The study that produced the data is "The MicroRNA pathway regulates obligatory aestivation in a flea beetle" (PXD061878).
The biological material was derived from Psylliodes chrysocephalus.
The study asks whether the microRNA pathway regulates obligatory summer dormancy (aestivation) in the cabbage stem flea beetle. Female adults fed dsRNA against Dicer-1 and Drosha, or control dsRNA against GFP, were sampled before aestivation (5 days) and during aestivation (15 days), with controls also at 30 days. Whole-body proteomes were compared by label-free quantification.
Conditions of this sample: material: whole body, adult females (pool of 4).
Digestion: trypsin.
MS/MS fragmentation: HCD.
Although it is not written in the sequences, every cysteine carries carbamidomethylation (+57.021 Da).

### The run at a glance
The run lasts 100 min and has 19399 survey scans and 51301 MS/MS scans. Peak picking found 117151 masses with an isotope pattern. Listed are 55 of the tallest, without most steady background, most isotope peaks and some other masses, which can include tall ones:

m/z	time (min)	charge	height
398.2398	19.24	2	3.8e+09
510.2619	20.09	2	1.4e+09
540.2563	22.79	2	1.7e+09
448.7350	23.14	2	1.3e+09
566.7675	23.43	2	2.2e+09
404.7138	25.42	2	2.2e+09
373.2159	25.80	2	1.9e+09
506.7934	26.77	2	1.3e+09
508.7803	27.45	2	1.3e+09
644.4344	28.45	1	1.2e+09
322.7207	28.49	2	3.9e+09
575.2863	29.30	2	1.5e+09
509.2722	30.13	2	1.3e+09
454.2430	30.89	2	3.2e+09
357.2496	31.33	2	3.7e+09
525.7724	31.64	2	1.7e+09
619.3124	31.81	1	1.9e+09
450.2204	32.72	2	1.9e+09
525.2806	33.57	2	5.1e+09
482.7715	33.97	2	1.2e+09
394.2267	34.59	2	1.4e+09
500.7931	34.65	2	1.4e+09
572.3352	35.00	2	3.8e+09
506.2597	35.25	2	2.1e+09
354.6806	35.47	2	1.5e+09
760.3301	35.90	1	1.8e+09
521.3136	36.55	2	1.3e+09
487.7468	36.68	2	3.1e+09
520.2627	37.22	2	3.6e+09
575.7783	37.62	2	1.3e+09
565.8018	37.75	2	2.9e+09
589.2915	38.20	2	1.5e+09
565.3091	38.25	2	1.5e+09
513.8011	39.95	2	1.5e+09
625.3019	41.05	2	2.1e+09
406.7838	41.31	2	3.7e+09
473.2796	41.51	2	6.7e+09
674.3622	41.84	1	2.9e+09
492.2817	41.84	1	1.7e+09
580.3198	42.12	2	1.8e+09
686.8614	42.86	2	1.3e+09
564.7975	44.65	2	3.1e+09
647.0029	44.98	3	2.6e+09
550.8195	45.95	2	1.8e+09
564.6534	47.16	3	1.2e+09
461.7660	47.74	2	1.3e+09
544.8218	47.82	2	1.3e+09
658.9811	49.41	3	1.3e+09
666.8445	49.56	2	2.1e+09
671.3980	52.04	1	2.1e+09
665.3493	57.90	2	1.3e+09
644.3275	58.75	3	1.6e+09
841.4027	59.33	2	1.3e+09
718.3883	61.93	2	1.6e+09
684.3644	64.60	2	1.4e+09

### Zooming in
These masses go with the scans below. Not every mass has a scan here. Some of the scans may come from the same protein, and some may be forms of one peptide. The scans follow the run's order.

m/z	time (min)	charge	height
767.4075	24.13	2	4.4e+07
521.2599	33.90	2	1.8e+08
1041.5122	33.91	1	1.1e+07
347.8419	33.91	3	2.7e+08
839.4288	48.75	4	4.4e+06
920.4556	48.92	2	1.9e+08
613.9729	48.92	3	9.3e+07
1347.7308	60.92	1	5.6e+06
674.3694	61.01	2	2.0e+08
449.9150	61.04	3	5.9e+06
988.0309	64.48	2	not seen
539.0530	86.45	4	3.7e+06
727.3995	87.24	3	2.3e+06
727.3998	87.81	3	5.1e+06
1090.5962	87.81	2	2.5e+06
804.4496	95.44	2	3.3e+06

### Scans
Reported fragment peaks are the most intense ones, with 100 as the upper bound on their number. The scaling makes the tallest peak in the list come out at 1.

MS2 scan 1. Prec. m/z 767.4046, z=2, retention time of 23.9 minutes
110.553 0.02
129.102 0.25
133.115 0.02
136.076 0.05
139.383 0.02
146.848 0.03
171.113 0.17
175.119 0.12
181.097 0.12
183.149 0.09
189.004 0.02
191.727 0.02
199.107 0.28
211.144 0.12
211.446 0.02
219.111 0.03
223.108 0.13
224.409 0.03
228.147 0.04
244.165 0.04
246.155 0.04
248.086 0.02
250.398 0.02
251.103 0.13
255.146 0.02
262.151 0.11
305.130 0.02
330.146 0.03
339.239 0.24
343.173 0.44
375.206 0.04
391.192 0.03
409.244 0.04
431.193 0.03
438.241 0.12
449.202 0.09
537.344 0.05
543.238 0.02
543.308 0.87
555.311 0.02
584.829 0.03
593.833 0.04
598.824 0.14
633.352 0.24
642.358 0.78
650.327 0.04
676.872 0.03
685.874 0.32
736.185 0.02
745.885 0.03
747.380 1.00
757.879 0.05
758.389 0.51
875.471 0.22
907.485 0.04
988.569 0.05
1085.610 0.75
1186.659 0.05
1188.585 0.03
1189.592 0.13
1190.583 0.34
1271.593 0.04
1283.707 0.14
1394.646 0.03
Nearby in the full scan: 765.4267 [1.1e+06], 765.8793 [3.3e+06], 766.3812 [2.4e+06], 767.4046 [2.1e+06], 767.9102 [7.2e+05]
Fragment annotation: 136.076 imm. Y, 171.113 int. PT-28, 175.119 y1, 181.097 int. PT-18, 183.149 int. PI-28, 199.107 int. PT, 211.144 int. PI, 223.108 a2, 251.103 b2, 255.146 y2-17, 330.146 b3-18, 339.239 int. PIK, 409.244 int. PTPI, 431.193 b4-18, 438.241 y8(2+), 449.202 b4, 543.308 y10(2+), 584.829 y11-18(2+), 593.833 y11(2+), 633.352 y12-18(2+), 642.358 y12(2+), 650.327 y6, 676.872 y13-18(2+), 685.874 y13(2+), 747.380 y7, 875.471 y8, 1085.610 y10, 1186.659 y11, 1283.707 y12
Assignment: YSPTPIKPGAYSPR
Confidence in the match: near certain, 99%
Protein: Myofilin (PSYICH_LOCUS15409, A0A9P0D7X3)

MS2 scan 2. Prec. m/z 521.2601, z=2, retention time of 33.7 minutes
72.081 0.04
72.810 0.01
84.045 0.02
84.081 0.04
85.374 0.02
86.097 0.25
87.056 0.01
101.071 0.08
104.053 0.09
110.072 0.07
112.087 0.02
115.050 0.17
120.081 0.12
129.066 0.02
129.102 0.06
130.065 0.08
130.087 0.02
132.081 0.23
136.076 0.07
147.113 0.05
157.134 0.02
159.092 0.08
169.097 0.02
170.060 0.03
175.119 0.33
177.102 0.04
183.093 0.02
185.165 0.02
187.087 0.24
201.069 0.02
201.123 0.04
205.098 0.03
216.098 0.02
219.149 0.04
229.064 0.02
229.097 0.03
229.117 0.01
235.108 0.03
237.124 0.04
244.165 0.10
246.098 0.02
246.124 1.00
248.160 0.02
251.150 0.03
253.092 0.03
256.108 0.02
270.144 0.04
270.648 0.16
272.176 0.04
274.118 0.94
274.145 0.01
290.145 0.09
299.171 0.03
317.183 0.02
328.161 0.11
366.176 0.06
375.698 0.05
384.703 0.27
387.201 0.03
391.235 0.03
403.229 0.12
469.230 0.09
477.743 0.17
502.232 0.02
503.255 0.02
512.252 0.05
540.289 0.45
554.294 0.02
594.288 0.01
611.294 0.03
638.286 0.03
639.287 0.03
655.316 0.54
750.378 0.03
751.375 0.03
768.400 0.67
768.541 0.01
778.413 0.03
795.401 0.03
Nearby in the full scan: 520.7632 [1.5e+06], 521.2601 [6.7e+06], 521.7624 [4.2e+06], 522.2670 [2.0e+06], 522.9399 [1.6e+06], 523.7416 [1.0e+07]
Fragment annotation: 86.097 imm. L/I, 110.072 imm. H, 112.087 imm. R-17, 159.092 imm. W, 175.119 y1, 201.123 int. LD-28, 229.117 int. LD, 246.124 a2, 251.150 int. HL, 253.092 int. DH, 256.108 b2-18, 270.648 y4(2+), 274.118 b2, 290.145 y2, 328.161 y5(2+), 366.176 int. LDH, 375.698 y6-18(2+), 384.703 y6(2+), 387.201 b3, 403.229 y3, 469.230 y7-17(2+), 477.743 y7(2+), 502.232 b4, 512.252 precursor-18(2+), 540.289 y4, 611.294 a5, 638.286 y5-17, 639.287 b5, 655.316 y5, 751.375 y6-17, 768.400 y6
Assignment: SWLDHLDR
Confidence in the match: near certain, 99%
Protein: Myofilin (PSYICH_LOCUS15409, A0A9P0D7X3)

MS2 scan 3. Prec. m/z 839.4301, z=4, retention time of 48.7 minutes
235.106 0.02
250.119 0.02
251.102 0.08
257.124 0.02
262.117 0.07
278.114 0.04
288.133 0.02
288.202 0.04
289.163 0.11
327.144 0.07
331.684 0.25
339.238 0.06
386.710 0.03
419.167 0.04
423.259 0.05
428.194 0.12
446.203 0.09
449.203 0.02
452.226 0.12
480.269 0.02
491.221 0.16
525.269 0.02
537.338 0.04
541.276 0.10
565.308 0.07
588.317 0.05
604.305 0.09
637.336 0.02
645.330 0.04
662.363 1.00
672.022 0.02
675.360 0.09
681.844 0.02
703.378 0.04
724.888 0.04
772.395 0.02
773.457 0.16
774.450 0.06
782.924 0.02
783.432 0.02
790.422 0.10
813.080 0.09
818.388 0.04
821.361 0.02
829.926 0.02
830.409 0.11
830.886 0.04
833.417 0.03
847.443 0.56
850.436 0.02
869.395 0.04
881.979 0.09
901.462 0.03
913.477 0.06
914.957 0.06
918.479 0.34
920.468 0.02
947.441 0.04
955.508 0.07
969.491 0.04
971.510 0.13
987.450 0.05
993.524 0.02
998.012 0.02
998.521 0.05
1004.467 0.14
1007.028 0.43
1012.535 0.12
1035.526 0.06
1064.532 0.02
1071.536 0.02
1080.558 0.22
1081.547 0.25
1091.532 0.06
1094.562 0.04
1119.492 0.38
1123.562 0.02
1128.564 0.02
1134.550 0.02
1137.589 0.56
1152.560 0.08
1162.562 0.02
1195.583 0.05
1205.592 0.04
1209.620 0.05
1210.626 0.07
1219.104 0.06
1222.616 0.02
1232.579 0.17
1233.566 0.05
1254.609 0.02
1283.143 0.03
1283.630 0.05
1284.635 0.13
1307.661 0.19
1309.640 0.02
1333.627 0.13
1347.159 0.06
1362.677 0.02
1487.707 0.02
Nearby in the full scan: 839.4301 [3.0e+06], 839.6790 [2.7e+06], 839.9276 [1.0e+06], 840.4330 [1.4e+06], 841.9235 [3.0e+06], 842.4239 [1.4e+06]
Fragment annotation: 235.106 int. AY, 250.119 int. NY-28, 251.102 b2, 257.124 int. AGQ, 262.117 int. FN, 278.114 int. NY, 289.163 y2, 331.684 y5(2+), 339.238 int. PIK, 449.203 b4, 452.226 y3, 537.338 int. PTPIK, 541.276 y9(2+), 565.308 y4, 588.317 b11(2+), 645.330 y5-17, 662.363 y5, 790.422 y6, 813.080 b22(3+), 830.409 y7-17, 847.443 y7, 850.436 b16(2+), 901.462 y8-17, 914.957 b17(2+), 918.479 y8, 920.468 y16(2+), 969.491 y26(3+), 971.510 b18(2+), 998.012 b19-18(2+), 998.521 y17(2+), 1007.028 b19(2+), 1012.535 b10, 1035.526 y28(3+), 1064.532 y29(3+), 1071.536 b20-18(2+), 1080.558 b20(2+), 1081.547 y9, 1128.564 b21-18(2+), 1137.589 b21(2+), 1195.583 y10, 1219.104 b22(2+), 1254.609 b23(2+), 1283.143 b24(2+), 1284.635 y23(2+), 1347.159 b25(2+)
Assignment: YSPTPIKPGAYSPRPSEIAFNYAGQPIYNR
Confidence in the match: near certain, 99%
Protein: Myofilin (PSYICH_LOCUS15409, A0A9P0D7X3)

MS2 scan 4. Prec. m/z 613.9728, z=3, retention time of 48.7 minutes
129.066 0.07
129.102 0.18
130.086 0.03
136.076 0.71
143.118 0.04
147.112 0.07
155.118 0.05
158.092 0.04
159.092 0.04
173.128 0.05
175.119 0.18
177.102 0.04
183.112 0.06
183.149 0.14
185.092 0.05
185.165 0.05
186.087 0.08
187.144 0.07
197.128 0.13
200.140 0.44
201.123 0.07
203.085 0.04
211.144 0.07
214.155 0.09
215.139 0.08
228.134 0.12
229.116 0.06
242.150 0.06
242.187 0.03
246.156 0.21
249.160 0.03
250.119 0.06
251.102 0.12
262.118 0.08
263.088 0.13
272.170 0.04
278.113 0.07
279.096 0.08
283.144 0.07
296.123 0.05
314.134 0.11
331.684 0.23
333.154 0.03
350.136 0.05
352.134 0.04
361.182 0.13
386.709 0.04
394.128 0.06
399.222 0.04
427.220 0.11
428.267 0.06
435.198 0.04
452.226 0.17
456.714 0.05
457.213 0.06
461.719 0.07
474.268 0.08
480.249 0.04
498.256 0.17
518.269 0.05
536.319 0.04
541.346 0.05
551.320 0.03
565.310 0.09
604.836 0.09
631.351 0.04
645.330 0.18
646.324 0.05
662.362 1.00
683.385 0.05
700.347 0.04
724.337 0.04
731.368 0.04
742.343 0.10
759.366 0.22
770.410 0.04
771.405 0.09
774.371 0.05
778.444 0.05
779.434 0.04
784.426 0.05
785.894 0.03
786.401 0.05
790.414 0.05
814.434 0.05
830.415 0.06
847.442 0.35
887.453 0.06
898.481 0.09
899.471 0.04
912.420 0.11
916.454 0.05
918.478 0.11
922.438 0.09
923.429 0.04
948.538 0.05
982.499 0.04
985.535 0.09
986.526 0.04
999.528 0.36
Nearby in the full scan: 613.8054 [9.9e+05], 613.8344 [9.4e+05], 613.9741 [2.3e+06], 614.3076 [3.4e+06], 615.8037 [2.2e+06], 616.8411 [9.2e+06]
Compared with scan 3, the neutral mass is about 1514.79 Da lighter. Recurring here: that scan's y3, y4, y5, y5(2+), y6, y7 and y8.
Fragment annotation: 129.066 int. AG, 136.076 imm. Y, 158.092 y1-17, 175.119 y1, 183.149 int. PI-28, 185.092 b2, 186.087 int. GQ, 211.144 int. PI, 250.119 int. NY-28, 262.118 int. FN, 278.113 int. NY, 296.123 b3-18, 314.134 b3, 331.684 y5(2+), 333.154 int. AFN, 399.222 a4, 427.220 b4, 435.198 y3-17, 452.226 y3, 480.249 b5-18, 498.256 b5, 565.310 y4, 645.330 b6, 662.362 y5, 731.368 a7, 742.343 b7-17, 759.366 b7, 790.414 y6, 830.415 y7-17, 847.442 y7, 918.478 y8, 922.438 b8
Assignment: PSEIAFNYAGQPIYNR
Confidence in the match: near certain, 99%
Protein: Myofilin (PSYICH_LOCUS15409, A0A9P0D7X3)

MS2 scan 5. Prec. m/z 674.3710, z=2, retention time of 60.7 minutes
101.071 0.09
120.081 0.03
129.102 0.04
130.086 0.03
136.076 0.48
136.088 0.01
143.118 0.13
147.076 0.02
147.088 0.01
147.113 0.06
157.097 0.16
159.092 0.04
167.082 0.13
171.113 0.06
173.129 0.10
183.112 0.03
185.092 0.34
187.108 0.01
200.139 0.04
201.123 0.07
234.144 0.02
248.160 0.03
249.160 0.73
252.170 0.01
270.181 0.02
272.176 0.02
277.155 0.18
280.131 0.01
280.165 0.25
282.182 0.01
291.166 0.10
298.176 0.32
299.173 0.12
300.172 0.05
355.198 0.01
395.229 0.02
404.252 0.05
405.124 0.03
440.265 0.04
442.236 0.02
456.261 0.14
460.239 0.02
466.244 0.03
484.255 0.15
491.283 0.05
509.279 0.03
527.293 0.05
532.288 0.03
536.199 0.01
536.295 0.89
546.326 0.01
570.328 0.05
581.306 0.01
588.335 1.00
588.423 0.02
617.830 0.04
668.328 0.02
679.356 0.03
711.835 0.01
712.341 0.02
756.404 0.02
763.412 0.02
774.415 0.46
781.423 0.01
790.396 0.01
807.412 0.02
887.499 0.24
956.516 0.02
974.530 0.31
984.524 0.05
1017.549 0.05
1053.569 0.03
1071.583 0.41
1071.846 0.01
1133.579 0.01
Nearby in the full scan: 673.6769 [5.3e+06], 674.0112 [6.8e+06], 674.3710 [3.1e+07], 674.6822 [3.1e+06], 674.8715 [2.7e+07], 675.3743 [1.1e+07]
Fragment annotation: 129.102 y1-18, 130.086 y1-17, 136.076 imm. Y, 147.113 y1, 157.097 int. PS-28, 159.092 imm. W, 167.082 int. PS-18, 173.129 int. SL-28, 183.112 int. SL-18, 185.092 int. PS, 201.123 int. SL, 234.144 y2, 249.160 a2, 272.176 int. LW-28, 277.155 b2, 280.165 int. PSL-18, 291.166 y3, 298.176 int. PSL, 300.172 int. LW, 355.198 int. PSIG, 404.252 y4, 484.255 int. PSLW, 491.283 y5, 527.293 y10-18(2+), 536.295 y10(2+), 570.328 y6-18, 581.306 int. PSLWP, 588.335 y6, 617.830 y11(2+), 756.404 y7-18, 774.415 y7, 887.499 y8, 956.516 y9-18, 974.530 y9, 1053.569 y10-18, 1071.583 y10
Assignment: LYPSLWPSIGSK
Confidence in the match: near certain, 99%
Protein: Myofilin (PSYICH_LOCUS15409, A0A9P0D7X3)
Probably co-isolated: GLQVSLSSDDPLQFHFTK [z=3] - 171.113 b2, 248.160 y2, 299.173 b3, 395.229 y3, 532.288 y4, 679.356 y5, 807.412 y6, 1017.549 y8

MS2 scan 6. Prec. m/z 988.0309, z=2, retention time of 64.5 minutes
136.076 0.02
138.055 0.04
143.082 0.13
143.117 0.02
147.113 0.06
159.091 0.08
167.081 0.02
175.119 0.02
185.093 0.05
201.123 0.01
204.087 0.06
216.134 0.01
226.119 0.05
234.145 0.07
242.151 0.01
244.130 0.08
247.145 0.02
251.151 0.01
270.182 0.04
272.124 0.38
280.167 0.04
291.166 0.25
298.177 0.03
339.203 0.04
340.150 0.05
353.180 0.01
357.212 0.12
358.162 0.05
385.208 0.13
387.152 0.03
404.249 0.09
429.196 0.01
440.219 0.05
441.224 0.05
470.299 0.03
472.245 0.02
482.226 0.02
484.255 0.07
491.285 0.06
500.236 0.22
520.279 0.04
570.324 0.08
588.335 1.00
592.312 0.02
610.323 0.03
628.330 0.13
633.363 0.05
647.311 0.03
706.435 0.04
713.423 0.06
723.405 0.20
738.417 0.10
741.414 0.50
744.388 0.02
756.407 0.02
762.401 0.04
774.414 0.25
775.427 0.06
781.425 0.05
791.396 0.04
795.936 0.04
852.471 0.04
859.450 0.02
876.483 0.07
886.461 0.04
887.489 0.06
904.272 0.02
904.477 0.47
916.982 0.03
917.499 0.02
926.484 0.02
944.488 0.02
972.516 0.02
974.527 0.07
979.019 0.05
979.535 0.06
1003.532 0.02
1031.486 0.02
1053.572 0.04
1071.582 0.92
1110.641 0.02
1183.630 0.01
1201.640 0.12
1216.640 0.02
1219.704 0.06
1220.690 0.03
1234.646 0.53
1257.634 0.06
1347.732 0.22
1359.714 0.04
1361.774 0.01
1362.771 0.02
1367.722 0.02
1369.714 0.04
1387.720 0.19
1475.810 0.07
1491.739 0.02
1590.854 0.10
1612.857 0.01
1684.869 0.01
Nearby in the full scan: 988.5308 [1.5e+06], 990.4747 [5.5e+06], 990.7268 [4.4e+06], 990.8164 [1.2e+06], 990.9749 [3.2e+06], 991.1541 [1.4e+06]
Against scan 5, this peptide measures about 627.32 Da heavier. Shared peaks include that scan's y2, y3, y4, y5, y6, y7, y9 and y10. Moved by the same mass: scan 5's b2 to 904.477 (b8 here).
Fragment annotation: 136.076 imm. Y, 143.082 b2, 147.113 y1, 159.091 imm. W, 167.081 int. PS-18, 185.093 int. PS, 201.123 int. SL, 216.134 y2-18, 234.145 y2, 244.130 a3, 272.124 b3, 280.167 int. PSL-18, 291.166 y3, 298.177 int. PSL, 340.150 int. ELD-18, 357.212 a4, 358.162 int. ELD, 385.208 b4, 404.249 y4, 429.196 int. AELD, 470.299 int. LDKL, 482.226 b5-18, 484.255 int. PSLW, 491.285 y5, 500.236 b5, 520.279 int. DKLY, 570.324 y6-18, 588.335 y6, 610.323 b6-18, 628.330 b6, 713.423 a7, 723.405 b7-18, 738.417 y13(2+), 741.414 b7, 756.407 y7-18, 774.414 y7, 795.936 y14(2+), 852.471 y15(2+), 876.483 a8, 886.461 b8-18, 904.477 b8, 974.527 y9, 979.019 precursor-18(2+), 1053.572 y10-18, 1071.582 y10, 1183.630 b11-18, 1201.640 b11, 1216.640 y11-18, 1234.646 y11, 1347.732 y12, 1369.714 b12-18, 1387.720 b12, 1590.854 y14
Assignment: AAELDKLYPSLWPSIGSK
Confidence in the match: near certain, 99%
Protein: Myofilin (PSYICH_LOCUS15409, A0A9P0D7X3)

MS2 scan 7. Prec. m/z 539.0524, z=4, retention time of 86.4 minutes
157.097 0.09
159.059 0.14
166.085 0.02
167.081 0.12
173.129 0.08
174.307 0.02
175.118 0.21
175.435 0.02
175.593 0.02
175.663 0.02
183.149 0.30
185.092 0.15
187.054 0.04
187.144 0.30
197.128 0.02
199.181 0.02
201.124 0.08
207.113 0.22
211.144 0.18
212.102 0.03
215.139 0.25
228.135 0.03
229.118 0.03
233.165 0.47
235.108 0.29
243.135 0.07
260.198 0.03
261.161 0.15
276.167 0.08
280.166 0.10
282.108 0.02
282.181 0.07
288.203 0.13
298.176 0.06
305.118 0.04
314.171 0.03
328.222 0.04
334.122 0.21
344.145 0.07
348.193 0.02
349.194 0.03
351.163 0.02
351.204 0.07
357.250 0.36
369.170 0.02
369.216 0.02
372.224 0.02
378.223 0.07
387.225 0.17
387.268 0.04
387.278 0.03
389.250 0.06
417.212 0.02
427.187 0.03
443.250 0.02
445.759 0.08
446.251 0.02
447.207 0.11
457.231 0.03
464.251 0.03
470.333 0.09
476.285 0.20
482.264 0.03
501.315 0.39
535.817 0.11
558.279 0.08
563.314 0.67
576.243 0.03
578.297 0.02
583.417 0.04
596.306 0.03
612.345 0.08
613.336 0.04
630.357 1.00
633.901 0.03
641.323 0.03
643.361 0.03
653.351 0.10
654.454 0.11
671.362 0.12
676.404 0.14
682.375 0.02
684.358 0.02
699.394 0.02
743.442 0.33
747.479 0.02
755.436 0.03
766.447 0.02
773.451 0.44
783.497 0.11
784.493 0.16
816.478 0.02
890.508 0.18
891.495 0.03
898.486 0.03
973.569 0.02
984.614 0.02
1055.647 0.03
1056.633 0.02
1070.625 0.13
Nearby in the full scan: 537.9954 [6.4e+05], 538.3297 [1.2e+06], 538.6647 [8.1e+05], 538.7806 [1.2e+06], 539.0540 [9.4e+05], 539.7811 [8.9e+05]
Fragment annotation: 175.118 y1, 187.144 a2, 197.128 b2-18, 215.139 b2, 276.167 y2, 280.166 int. PSL-18, 298.176 int. PSL, 328.222 b3, 344.145 int. LDD, 372.224 y3-17, 378.223 y7-18(2+), 387.225 y7(2+), 389.250 y3, 443.250 b4, 457.231 int. LLDD, 476.285 y4, 482.264 int. PSPSL, 535.817 y10(2+), 558.279 b5, 563.314 y5, 643.361 a6, 653.351 b6-18, 671.362 b6, 676.404 y6, 755.436 y7-18, 766.447 b7-18, 773.451 y7, 898.486 b8, 973.569 y9, 1070.625 y10
Assignment: TLLDDLLNPSPSLPLSSITR isolated at M+1
Confidence in the match: near certain, 99%
Protein: Myofilin (PSYICH_LOCUS15409, A0A9P0D7X3)

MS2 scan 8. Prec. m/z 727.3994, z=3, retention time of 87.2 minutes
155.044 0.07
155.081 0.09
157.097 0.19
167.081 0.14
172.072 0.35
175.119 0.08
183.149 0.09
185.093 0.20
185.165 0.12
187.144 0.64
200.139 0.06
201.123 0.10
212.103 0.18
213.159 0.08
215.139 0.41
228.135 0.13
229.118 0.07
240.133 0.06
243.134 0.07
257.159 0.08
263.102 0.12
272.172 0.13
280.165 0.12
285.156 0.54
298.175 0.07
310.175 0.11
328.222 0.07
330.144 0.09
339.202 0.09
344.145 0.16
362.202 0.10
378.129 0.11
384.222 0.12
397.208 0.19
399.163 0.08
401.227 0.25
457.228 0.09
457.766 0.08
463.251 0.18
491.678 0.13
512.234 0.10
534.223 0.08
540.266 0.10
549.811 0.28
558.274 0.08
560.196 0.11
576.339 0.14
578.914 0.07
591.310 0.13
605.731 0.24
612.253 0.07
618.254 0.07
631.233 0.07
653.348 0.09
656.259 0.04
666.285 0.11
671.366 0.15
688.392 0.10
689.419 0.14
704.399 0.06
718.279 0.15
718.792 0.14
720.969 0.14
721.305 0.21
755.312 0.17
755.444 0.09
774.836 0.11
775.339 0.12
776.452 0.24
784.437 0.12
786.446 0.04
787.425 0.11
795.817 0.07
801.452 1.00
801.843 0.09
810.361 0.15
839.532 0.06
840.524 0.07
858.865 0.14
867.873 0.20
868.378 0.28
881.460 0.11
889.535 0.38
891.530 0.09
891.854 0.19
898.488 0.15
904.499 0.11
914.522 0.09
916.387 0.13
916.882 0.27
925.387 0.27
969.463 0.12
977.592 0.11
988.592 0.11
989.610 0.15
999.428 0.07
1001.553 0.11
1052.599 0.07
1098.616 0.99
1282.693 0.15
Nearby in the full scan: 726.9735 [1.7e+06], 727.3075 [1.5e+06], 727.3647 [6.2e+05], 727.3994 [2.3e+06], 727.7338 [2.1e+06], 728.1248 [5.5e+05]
Fragment annotation: 175.119 y1, 187.144 a2, 215.139 b2, 280.165 int. PSL-18, 298.175 int. PSL, 328.222 b3, 344.145 int. LDD, 401.227 y7(2+), 457.228 int. LLDD, 457.766 y8(2+), 540.266 b5-18, 549.811 y10(2+), 558.274 b5, 591.310 y5, 653.348 b6-18, 671.366 b6, 704.399 y6, 784.437 b7, 801.452 y7, 881.460 b8-17, 898.488 b8, 914.522 y8, 1001.553 y9, 1098.616 y10, 1282.693 y12
Assignment: TLLDDLLNPSPSLPLS(+27.99)SITR
Confidence in the match: long shot, 35%
Runners-up: TLLDDLLNPSPSLPLSS(+27.99)ITR - long shot, 35%; TLLDDLLNPSPSLPLSSIT(+27.99)R - long shot, 15%
The fragments leave the site open.
Protein: Myofilin (PSYICH_LOCUS15409, A0A9P0D7X3)

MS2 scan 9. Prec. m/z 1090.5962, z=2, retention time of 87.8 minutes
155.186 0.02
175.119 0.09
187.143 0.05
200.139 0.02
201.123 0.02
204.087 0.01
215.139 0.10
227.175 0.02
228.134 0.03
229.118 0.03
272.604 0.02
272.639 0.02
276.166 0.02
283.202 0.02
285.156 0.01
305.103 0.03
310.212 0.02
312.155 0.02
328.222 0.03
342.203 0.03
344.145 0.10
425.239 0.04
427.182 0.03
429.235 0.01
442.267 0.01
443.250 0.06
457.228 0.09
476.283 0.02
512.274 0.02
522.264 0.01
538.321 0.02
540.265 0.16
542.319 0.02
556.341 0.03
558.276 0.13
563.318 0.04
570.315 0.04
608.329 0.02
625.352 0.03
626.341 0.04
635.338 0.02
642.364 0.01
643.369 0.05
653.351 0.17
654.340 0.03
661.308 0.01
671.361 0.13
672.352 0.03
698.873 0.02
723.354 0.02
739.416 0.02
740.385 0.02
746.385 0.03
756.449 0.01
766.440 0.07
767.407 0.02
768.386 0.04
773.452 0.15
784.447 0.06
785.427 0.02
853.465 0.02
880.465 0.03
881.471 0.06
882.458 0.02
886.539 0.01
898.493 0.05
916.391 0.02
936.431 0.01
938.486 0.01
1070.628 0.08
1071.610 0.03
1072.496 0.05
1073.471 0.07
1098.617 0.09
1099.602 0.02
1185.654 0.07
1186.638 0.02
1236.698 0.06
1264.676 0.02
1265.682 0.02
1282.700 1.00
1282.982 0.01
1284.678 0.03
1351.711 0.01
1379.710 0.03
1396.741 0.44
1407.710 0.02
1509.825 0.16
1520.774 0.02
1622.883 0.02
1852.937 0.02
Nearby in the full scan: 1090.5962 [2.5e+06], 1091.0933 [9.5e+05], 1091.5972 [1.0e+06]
Fragment annotation: 175.119 y1, 187.143 a2, 200.139 int. LN-28, 201.123 int. LS, 215.139 b2, 227.175 int. LL, 228.134 int. LN, 229.118 int. LD, 276.166 y2, 310.212 b3-18, 328.222 b3, 342.203 int. LLD, 344.145 int. LDD, 425.239 b4-18, 443.250 b4, 457.228 int. LLDD, 476.283 y4, 540.265 b5-18, 558.276 b5, 563.318 y5, 643.369 a6, 653.351 b6-18, 671.361 b6, 698.873 y13(2+), 756.449 a7, 766.440 b7-18, 773.452 y7, 784.447 b7, 880.465 b8-18, 881.471 b8-17, 886.539 y8, 898.493 b8, 1098.617 y10, 1185.654 y11, 1264.676 y12-18, 1265.682 y12-17, 1282.700 y12, 1379.710 y13-17, 1396.741 y13, 1509.825 y14, 1852.937 y17
Assignment: TLLDDLLNPSPS(+27.99)LPLSSITR
Confidence in the match: toss-up, 60%
Runners-up: TLLDDLLNPS(+27.99)PSLPLSSITR - long shot, 25%
The fragments leave the site open.
Protein: Myofilin (PSYICH_LOCUS15409, A0A9P0D7X3)

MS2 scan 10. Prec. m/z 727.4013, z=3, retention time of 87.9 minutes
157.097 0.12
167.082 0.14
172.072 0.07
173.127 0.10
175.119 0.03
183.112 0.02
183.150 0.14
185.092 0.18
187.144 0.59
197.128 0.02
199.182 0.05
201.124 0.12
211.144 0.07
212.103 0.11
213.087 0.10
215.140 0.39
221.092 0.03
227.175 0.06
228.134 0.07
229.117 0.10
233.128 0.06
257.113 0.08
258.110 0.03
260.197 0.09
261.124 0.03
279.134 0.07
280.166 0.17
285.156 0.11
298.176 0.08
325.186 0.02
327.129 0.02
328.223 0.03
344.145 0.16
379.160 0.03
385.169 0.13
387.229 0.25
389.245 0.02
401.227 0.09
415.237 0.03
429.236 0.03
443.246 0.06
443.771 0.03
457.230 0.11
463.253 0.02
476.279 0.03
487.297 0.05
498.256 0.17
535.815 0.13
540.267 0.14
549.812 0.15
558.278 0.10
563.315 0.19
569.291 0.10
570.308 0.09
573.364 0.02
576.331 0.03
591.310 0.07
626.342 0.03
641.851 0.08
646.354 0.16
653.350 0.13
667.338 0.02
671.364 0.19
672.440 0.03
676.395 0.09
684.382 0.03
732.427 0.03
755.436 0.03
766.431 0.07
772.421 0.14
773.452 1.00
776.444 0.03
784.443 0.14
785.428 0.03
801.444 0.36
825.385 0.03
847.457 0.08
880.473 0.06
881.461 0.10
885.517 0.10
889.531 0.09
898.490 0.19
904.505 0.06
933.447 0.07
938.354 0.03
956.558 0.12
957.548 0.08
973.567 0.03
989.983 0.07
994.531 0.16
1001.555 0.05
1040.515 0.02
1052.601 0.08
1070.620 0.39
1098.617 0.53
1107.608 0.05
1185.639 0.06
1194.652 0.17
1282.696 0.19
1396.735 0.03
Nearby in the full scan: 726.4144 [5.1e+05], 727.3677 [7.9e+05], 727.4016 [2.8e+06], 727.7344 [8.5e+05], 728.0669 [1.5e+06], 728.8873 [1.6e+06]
Fragment annotation: 157.097 int. PS-28, 167.082 int. PS-18, 173.127 int. SL-28, 175.119 y1, 183.112 int. SL-18, 183.150 int. LP-28, 185.092 int. PS, 187.144 a2, 197.128 b2-18, 199.182 int. LL-28, 201.124 int. SL, 211.144 int. LP, 212.103 int. NP, 213.087 int. PS(+27.99), 215.140 b2, 227.175 int. LL, 228.134 int. LN, 229.117 int. LD, 280.166 int. PSL-18, 298.176 int. PSL, 325.186 int. LNP, 327.129 int. NPS(+27.99), 328.223 b3, 344.145 int. LDD, 387.229 y7(2+), 389.245 y3, 443.246 b4, 443.771 y8(2+), 457.230 int. LLDD, 476.279 y4, 487.297 y9(2+), 535.815 y10(2+), 540.267 b5-18, 558.278 b5, 563.315 y5, 641.851 y12(2+), 653.350 b6-18, 671.364 b6, 676.395 y6, 755.436 y7-18, 766.431 b7-18, 773.452 y7, 784.443 b7, 880.473 b8-18, 881.461 b8-17, 898.490 b8, 956.558 y9-17, 973.567 y9, 1052.601 y10-18, 1070.620 y10, 1185.639 y11, 1282.696 y12, 1396.735 y13
Assignment: TLLDDLLNPS(+27.99)PSLPLSSITR
Confidence in the match: likely, 65%
Runners-up: TLLDDLLNPSPS(+27.99)LPLSSITR - long shot, 25%
The fragments leave the site open.
Protein: Myofilin (PSYICH_LOCUS15409, A0A9P0D7X3)

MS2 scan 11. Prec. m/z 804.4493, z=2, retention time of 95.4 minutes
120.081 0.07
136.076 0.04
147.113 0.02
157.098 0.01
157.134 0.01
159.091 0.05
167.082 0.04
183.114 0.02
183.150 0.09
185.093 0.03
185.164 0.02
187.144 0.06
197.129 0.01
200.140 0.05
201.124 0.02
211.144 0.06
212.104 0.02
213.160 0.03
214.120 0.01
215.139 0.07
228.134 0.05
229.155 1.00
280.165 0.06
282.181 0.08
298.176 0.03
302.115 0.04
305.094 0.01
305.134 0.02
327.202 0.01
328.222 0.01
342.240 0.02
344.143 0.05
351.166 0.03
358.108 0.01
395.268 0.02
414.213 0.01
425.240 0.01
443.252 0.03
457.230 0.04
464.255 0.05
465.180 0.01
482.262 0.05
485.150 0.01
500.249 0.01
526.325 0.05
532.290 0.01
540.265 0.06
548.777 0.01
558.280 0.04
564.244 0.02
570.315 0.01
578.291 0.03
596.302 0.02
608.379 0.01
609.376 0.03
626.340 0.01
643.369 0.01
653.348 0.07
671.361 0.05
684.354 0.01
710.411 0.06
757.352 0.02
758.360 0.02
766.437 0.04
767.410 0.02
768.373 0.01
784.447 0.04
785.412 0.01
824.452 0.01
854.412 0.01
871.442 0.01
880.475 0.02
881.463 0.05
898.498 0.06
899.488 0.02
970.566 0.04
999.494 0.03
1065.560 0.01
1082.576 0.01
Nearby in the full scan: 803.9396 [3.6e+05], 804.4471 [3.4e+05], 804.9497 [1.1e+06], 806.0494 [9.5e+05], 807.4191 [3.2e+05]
Fragment annotation: 157.098 int. PS-28, 167.082 int. PS-18, 183.114 int. SL-18, 185.093 int. PS, 187.144 a2, 197.129 b2-18, 200.140 int. LN-28, 201.124 int. SL, 211.144 y2-18, 212.104 int. NP, 215.139 b2, 228.134 int. LN, 229.155 y2, 280.165 int. PSL-18, 298.176 int. PSL, 328.222 b3, 342.240 y3, 344.143 int. LDD, 425.240 b4-18, 443.252 b4, 457.230 int. LLDD, 482.262 int. PSPSL, 526.325 y5, 540.265 b5-18, 558.280 b5, 643.369 a6, 653.348 b6-18, 671.361 b6, 710.411 y7, 766.437 b7-18, 784.447 b7, 824.452 y8, 880.475 b8-18, 881.463 b8-17, 898.498 b8, 1065.560 b10-17, 1082.576 b10
Assignment: TLLDDLLNPSPSLPL
Confidence in the match: near certain, 99%
Protein: Myofilin (PSYICH_LOCUS15409, A0A9P0D7X3)

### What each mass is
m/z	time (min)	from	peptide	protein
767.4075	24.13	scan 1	YSPTPIKPGAYSPR	Myofilin (A0A9P0D7X3)
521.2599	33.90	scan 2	SWLDHLDR	Myofilin (A0A9P0D7X3)
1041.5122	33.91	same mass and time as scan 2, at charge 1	SWLDHLDR	Myofilin (A0A9P0D7X3)
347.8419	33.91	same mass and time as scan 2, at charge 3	SWLDHLDR	Myofilin (A0A9P0D7X3)
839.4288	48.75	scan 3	YSPTPIKPGAYSPRPSEIAFNYAGQPIYNR	Myofilin (A0A9P0D7X3)
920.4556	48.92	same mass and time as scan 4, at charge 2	PSEIAFNYAGQPIYNR	Myofilin (A0A9P0D7X3)
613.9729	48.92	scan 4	PSEIAFNYAGQPIYNR	Myofilin (A0A9P0D7X3)
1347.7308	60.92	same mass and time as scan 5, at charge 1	LYPSLWPSIGSK	Myofilin (A0A9P0D7X3)
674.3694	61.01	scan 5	LYPSLWPSIGSK	Myofilin (A0A9P0D7X3)
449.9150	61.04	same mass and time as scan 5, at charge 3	LYPSLWPSIGSK	Myofilin (A0A9P0D7X3)
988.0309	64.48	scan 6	AAELDKLYPSLWPSIGSK	Myofilin (A0A9P0D7X3)
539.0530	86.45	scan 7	TLLDDLLNPSPSLPLSSITR isolated at M+1	Myofilin (A0A9P0D7X3)
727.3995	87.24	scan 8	TLLDDLLNPSPSLPLS(+27.99)SITR (site uncertain)	Myofilin (A0A9P0D7X3)
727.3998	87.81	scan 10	TLLDDLLNPS(+27.99)PSLPLSSITR (site uncertain)	Myofilin (A0A9P0D7X3)
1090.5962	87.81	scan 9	TLLDDLLNPSPS(+27.99)LPLSSITR (site uncertain)	Myofilin (A0A9P0D7X3)
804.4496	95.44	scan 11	TLLDDLLNPSPSLPL	Myofilin (A0A9P0D7X3)

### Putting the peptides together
- Scans 1, 2, 3, 4, 5, 6, 7, 8, 9, 10 and 11: 8 peptides of Myofilin (PSYICH_LOCUS15409, A0A9P0D7X3). These scans cover residues 180-235 and 243-262 of its 313 residues.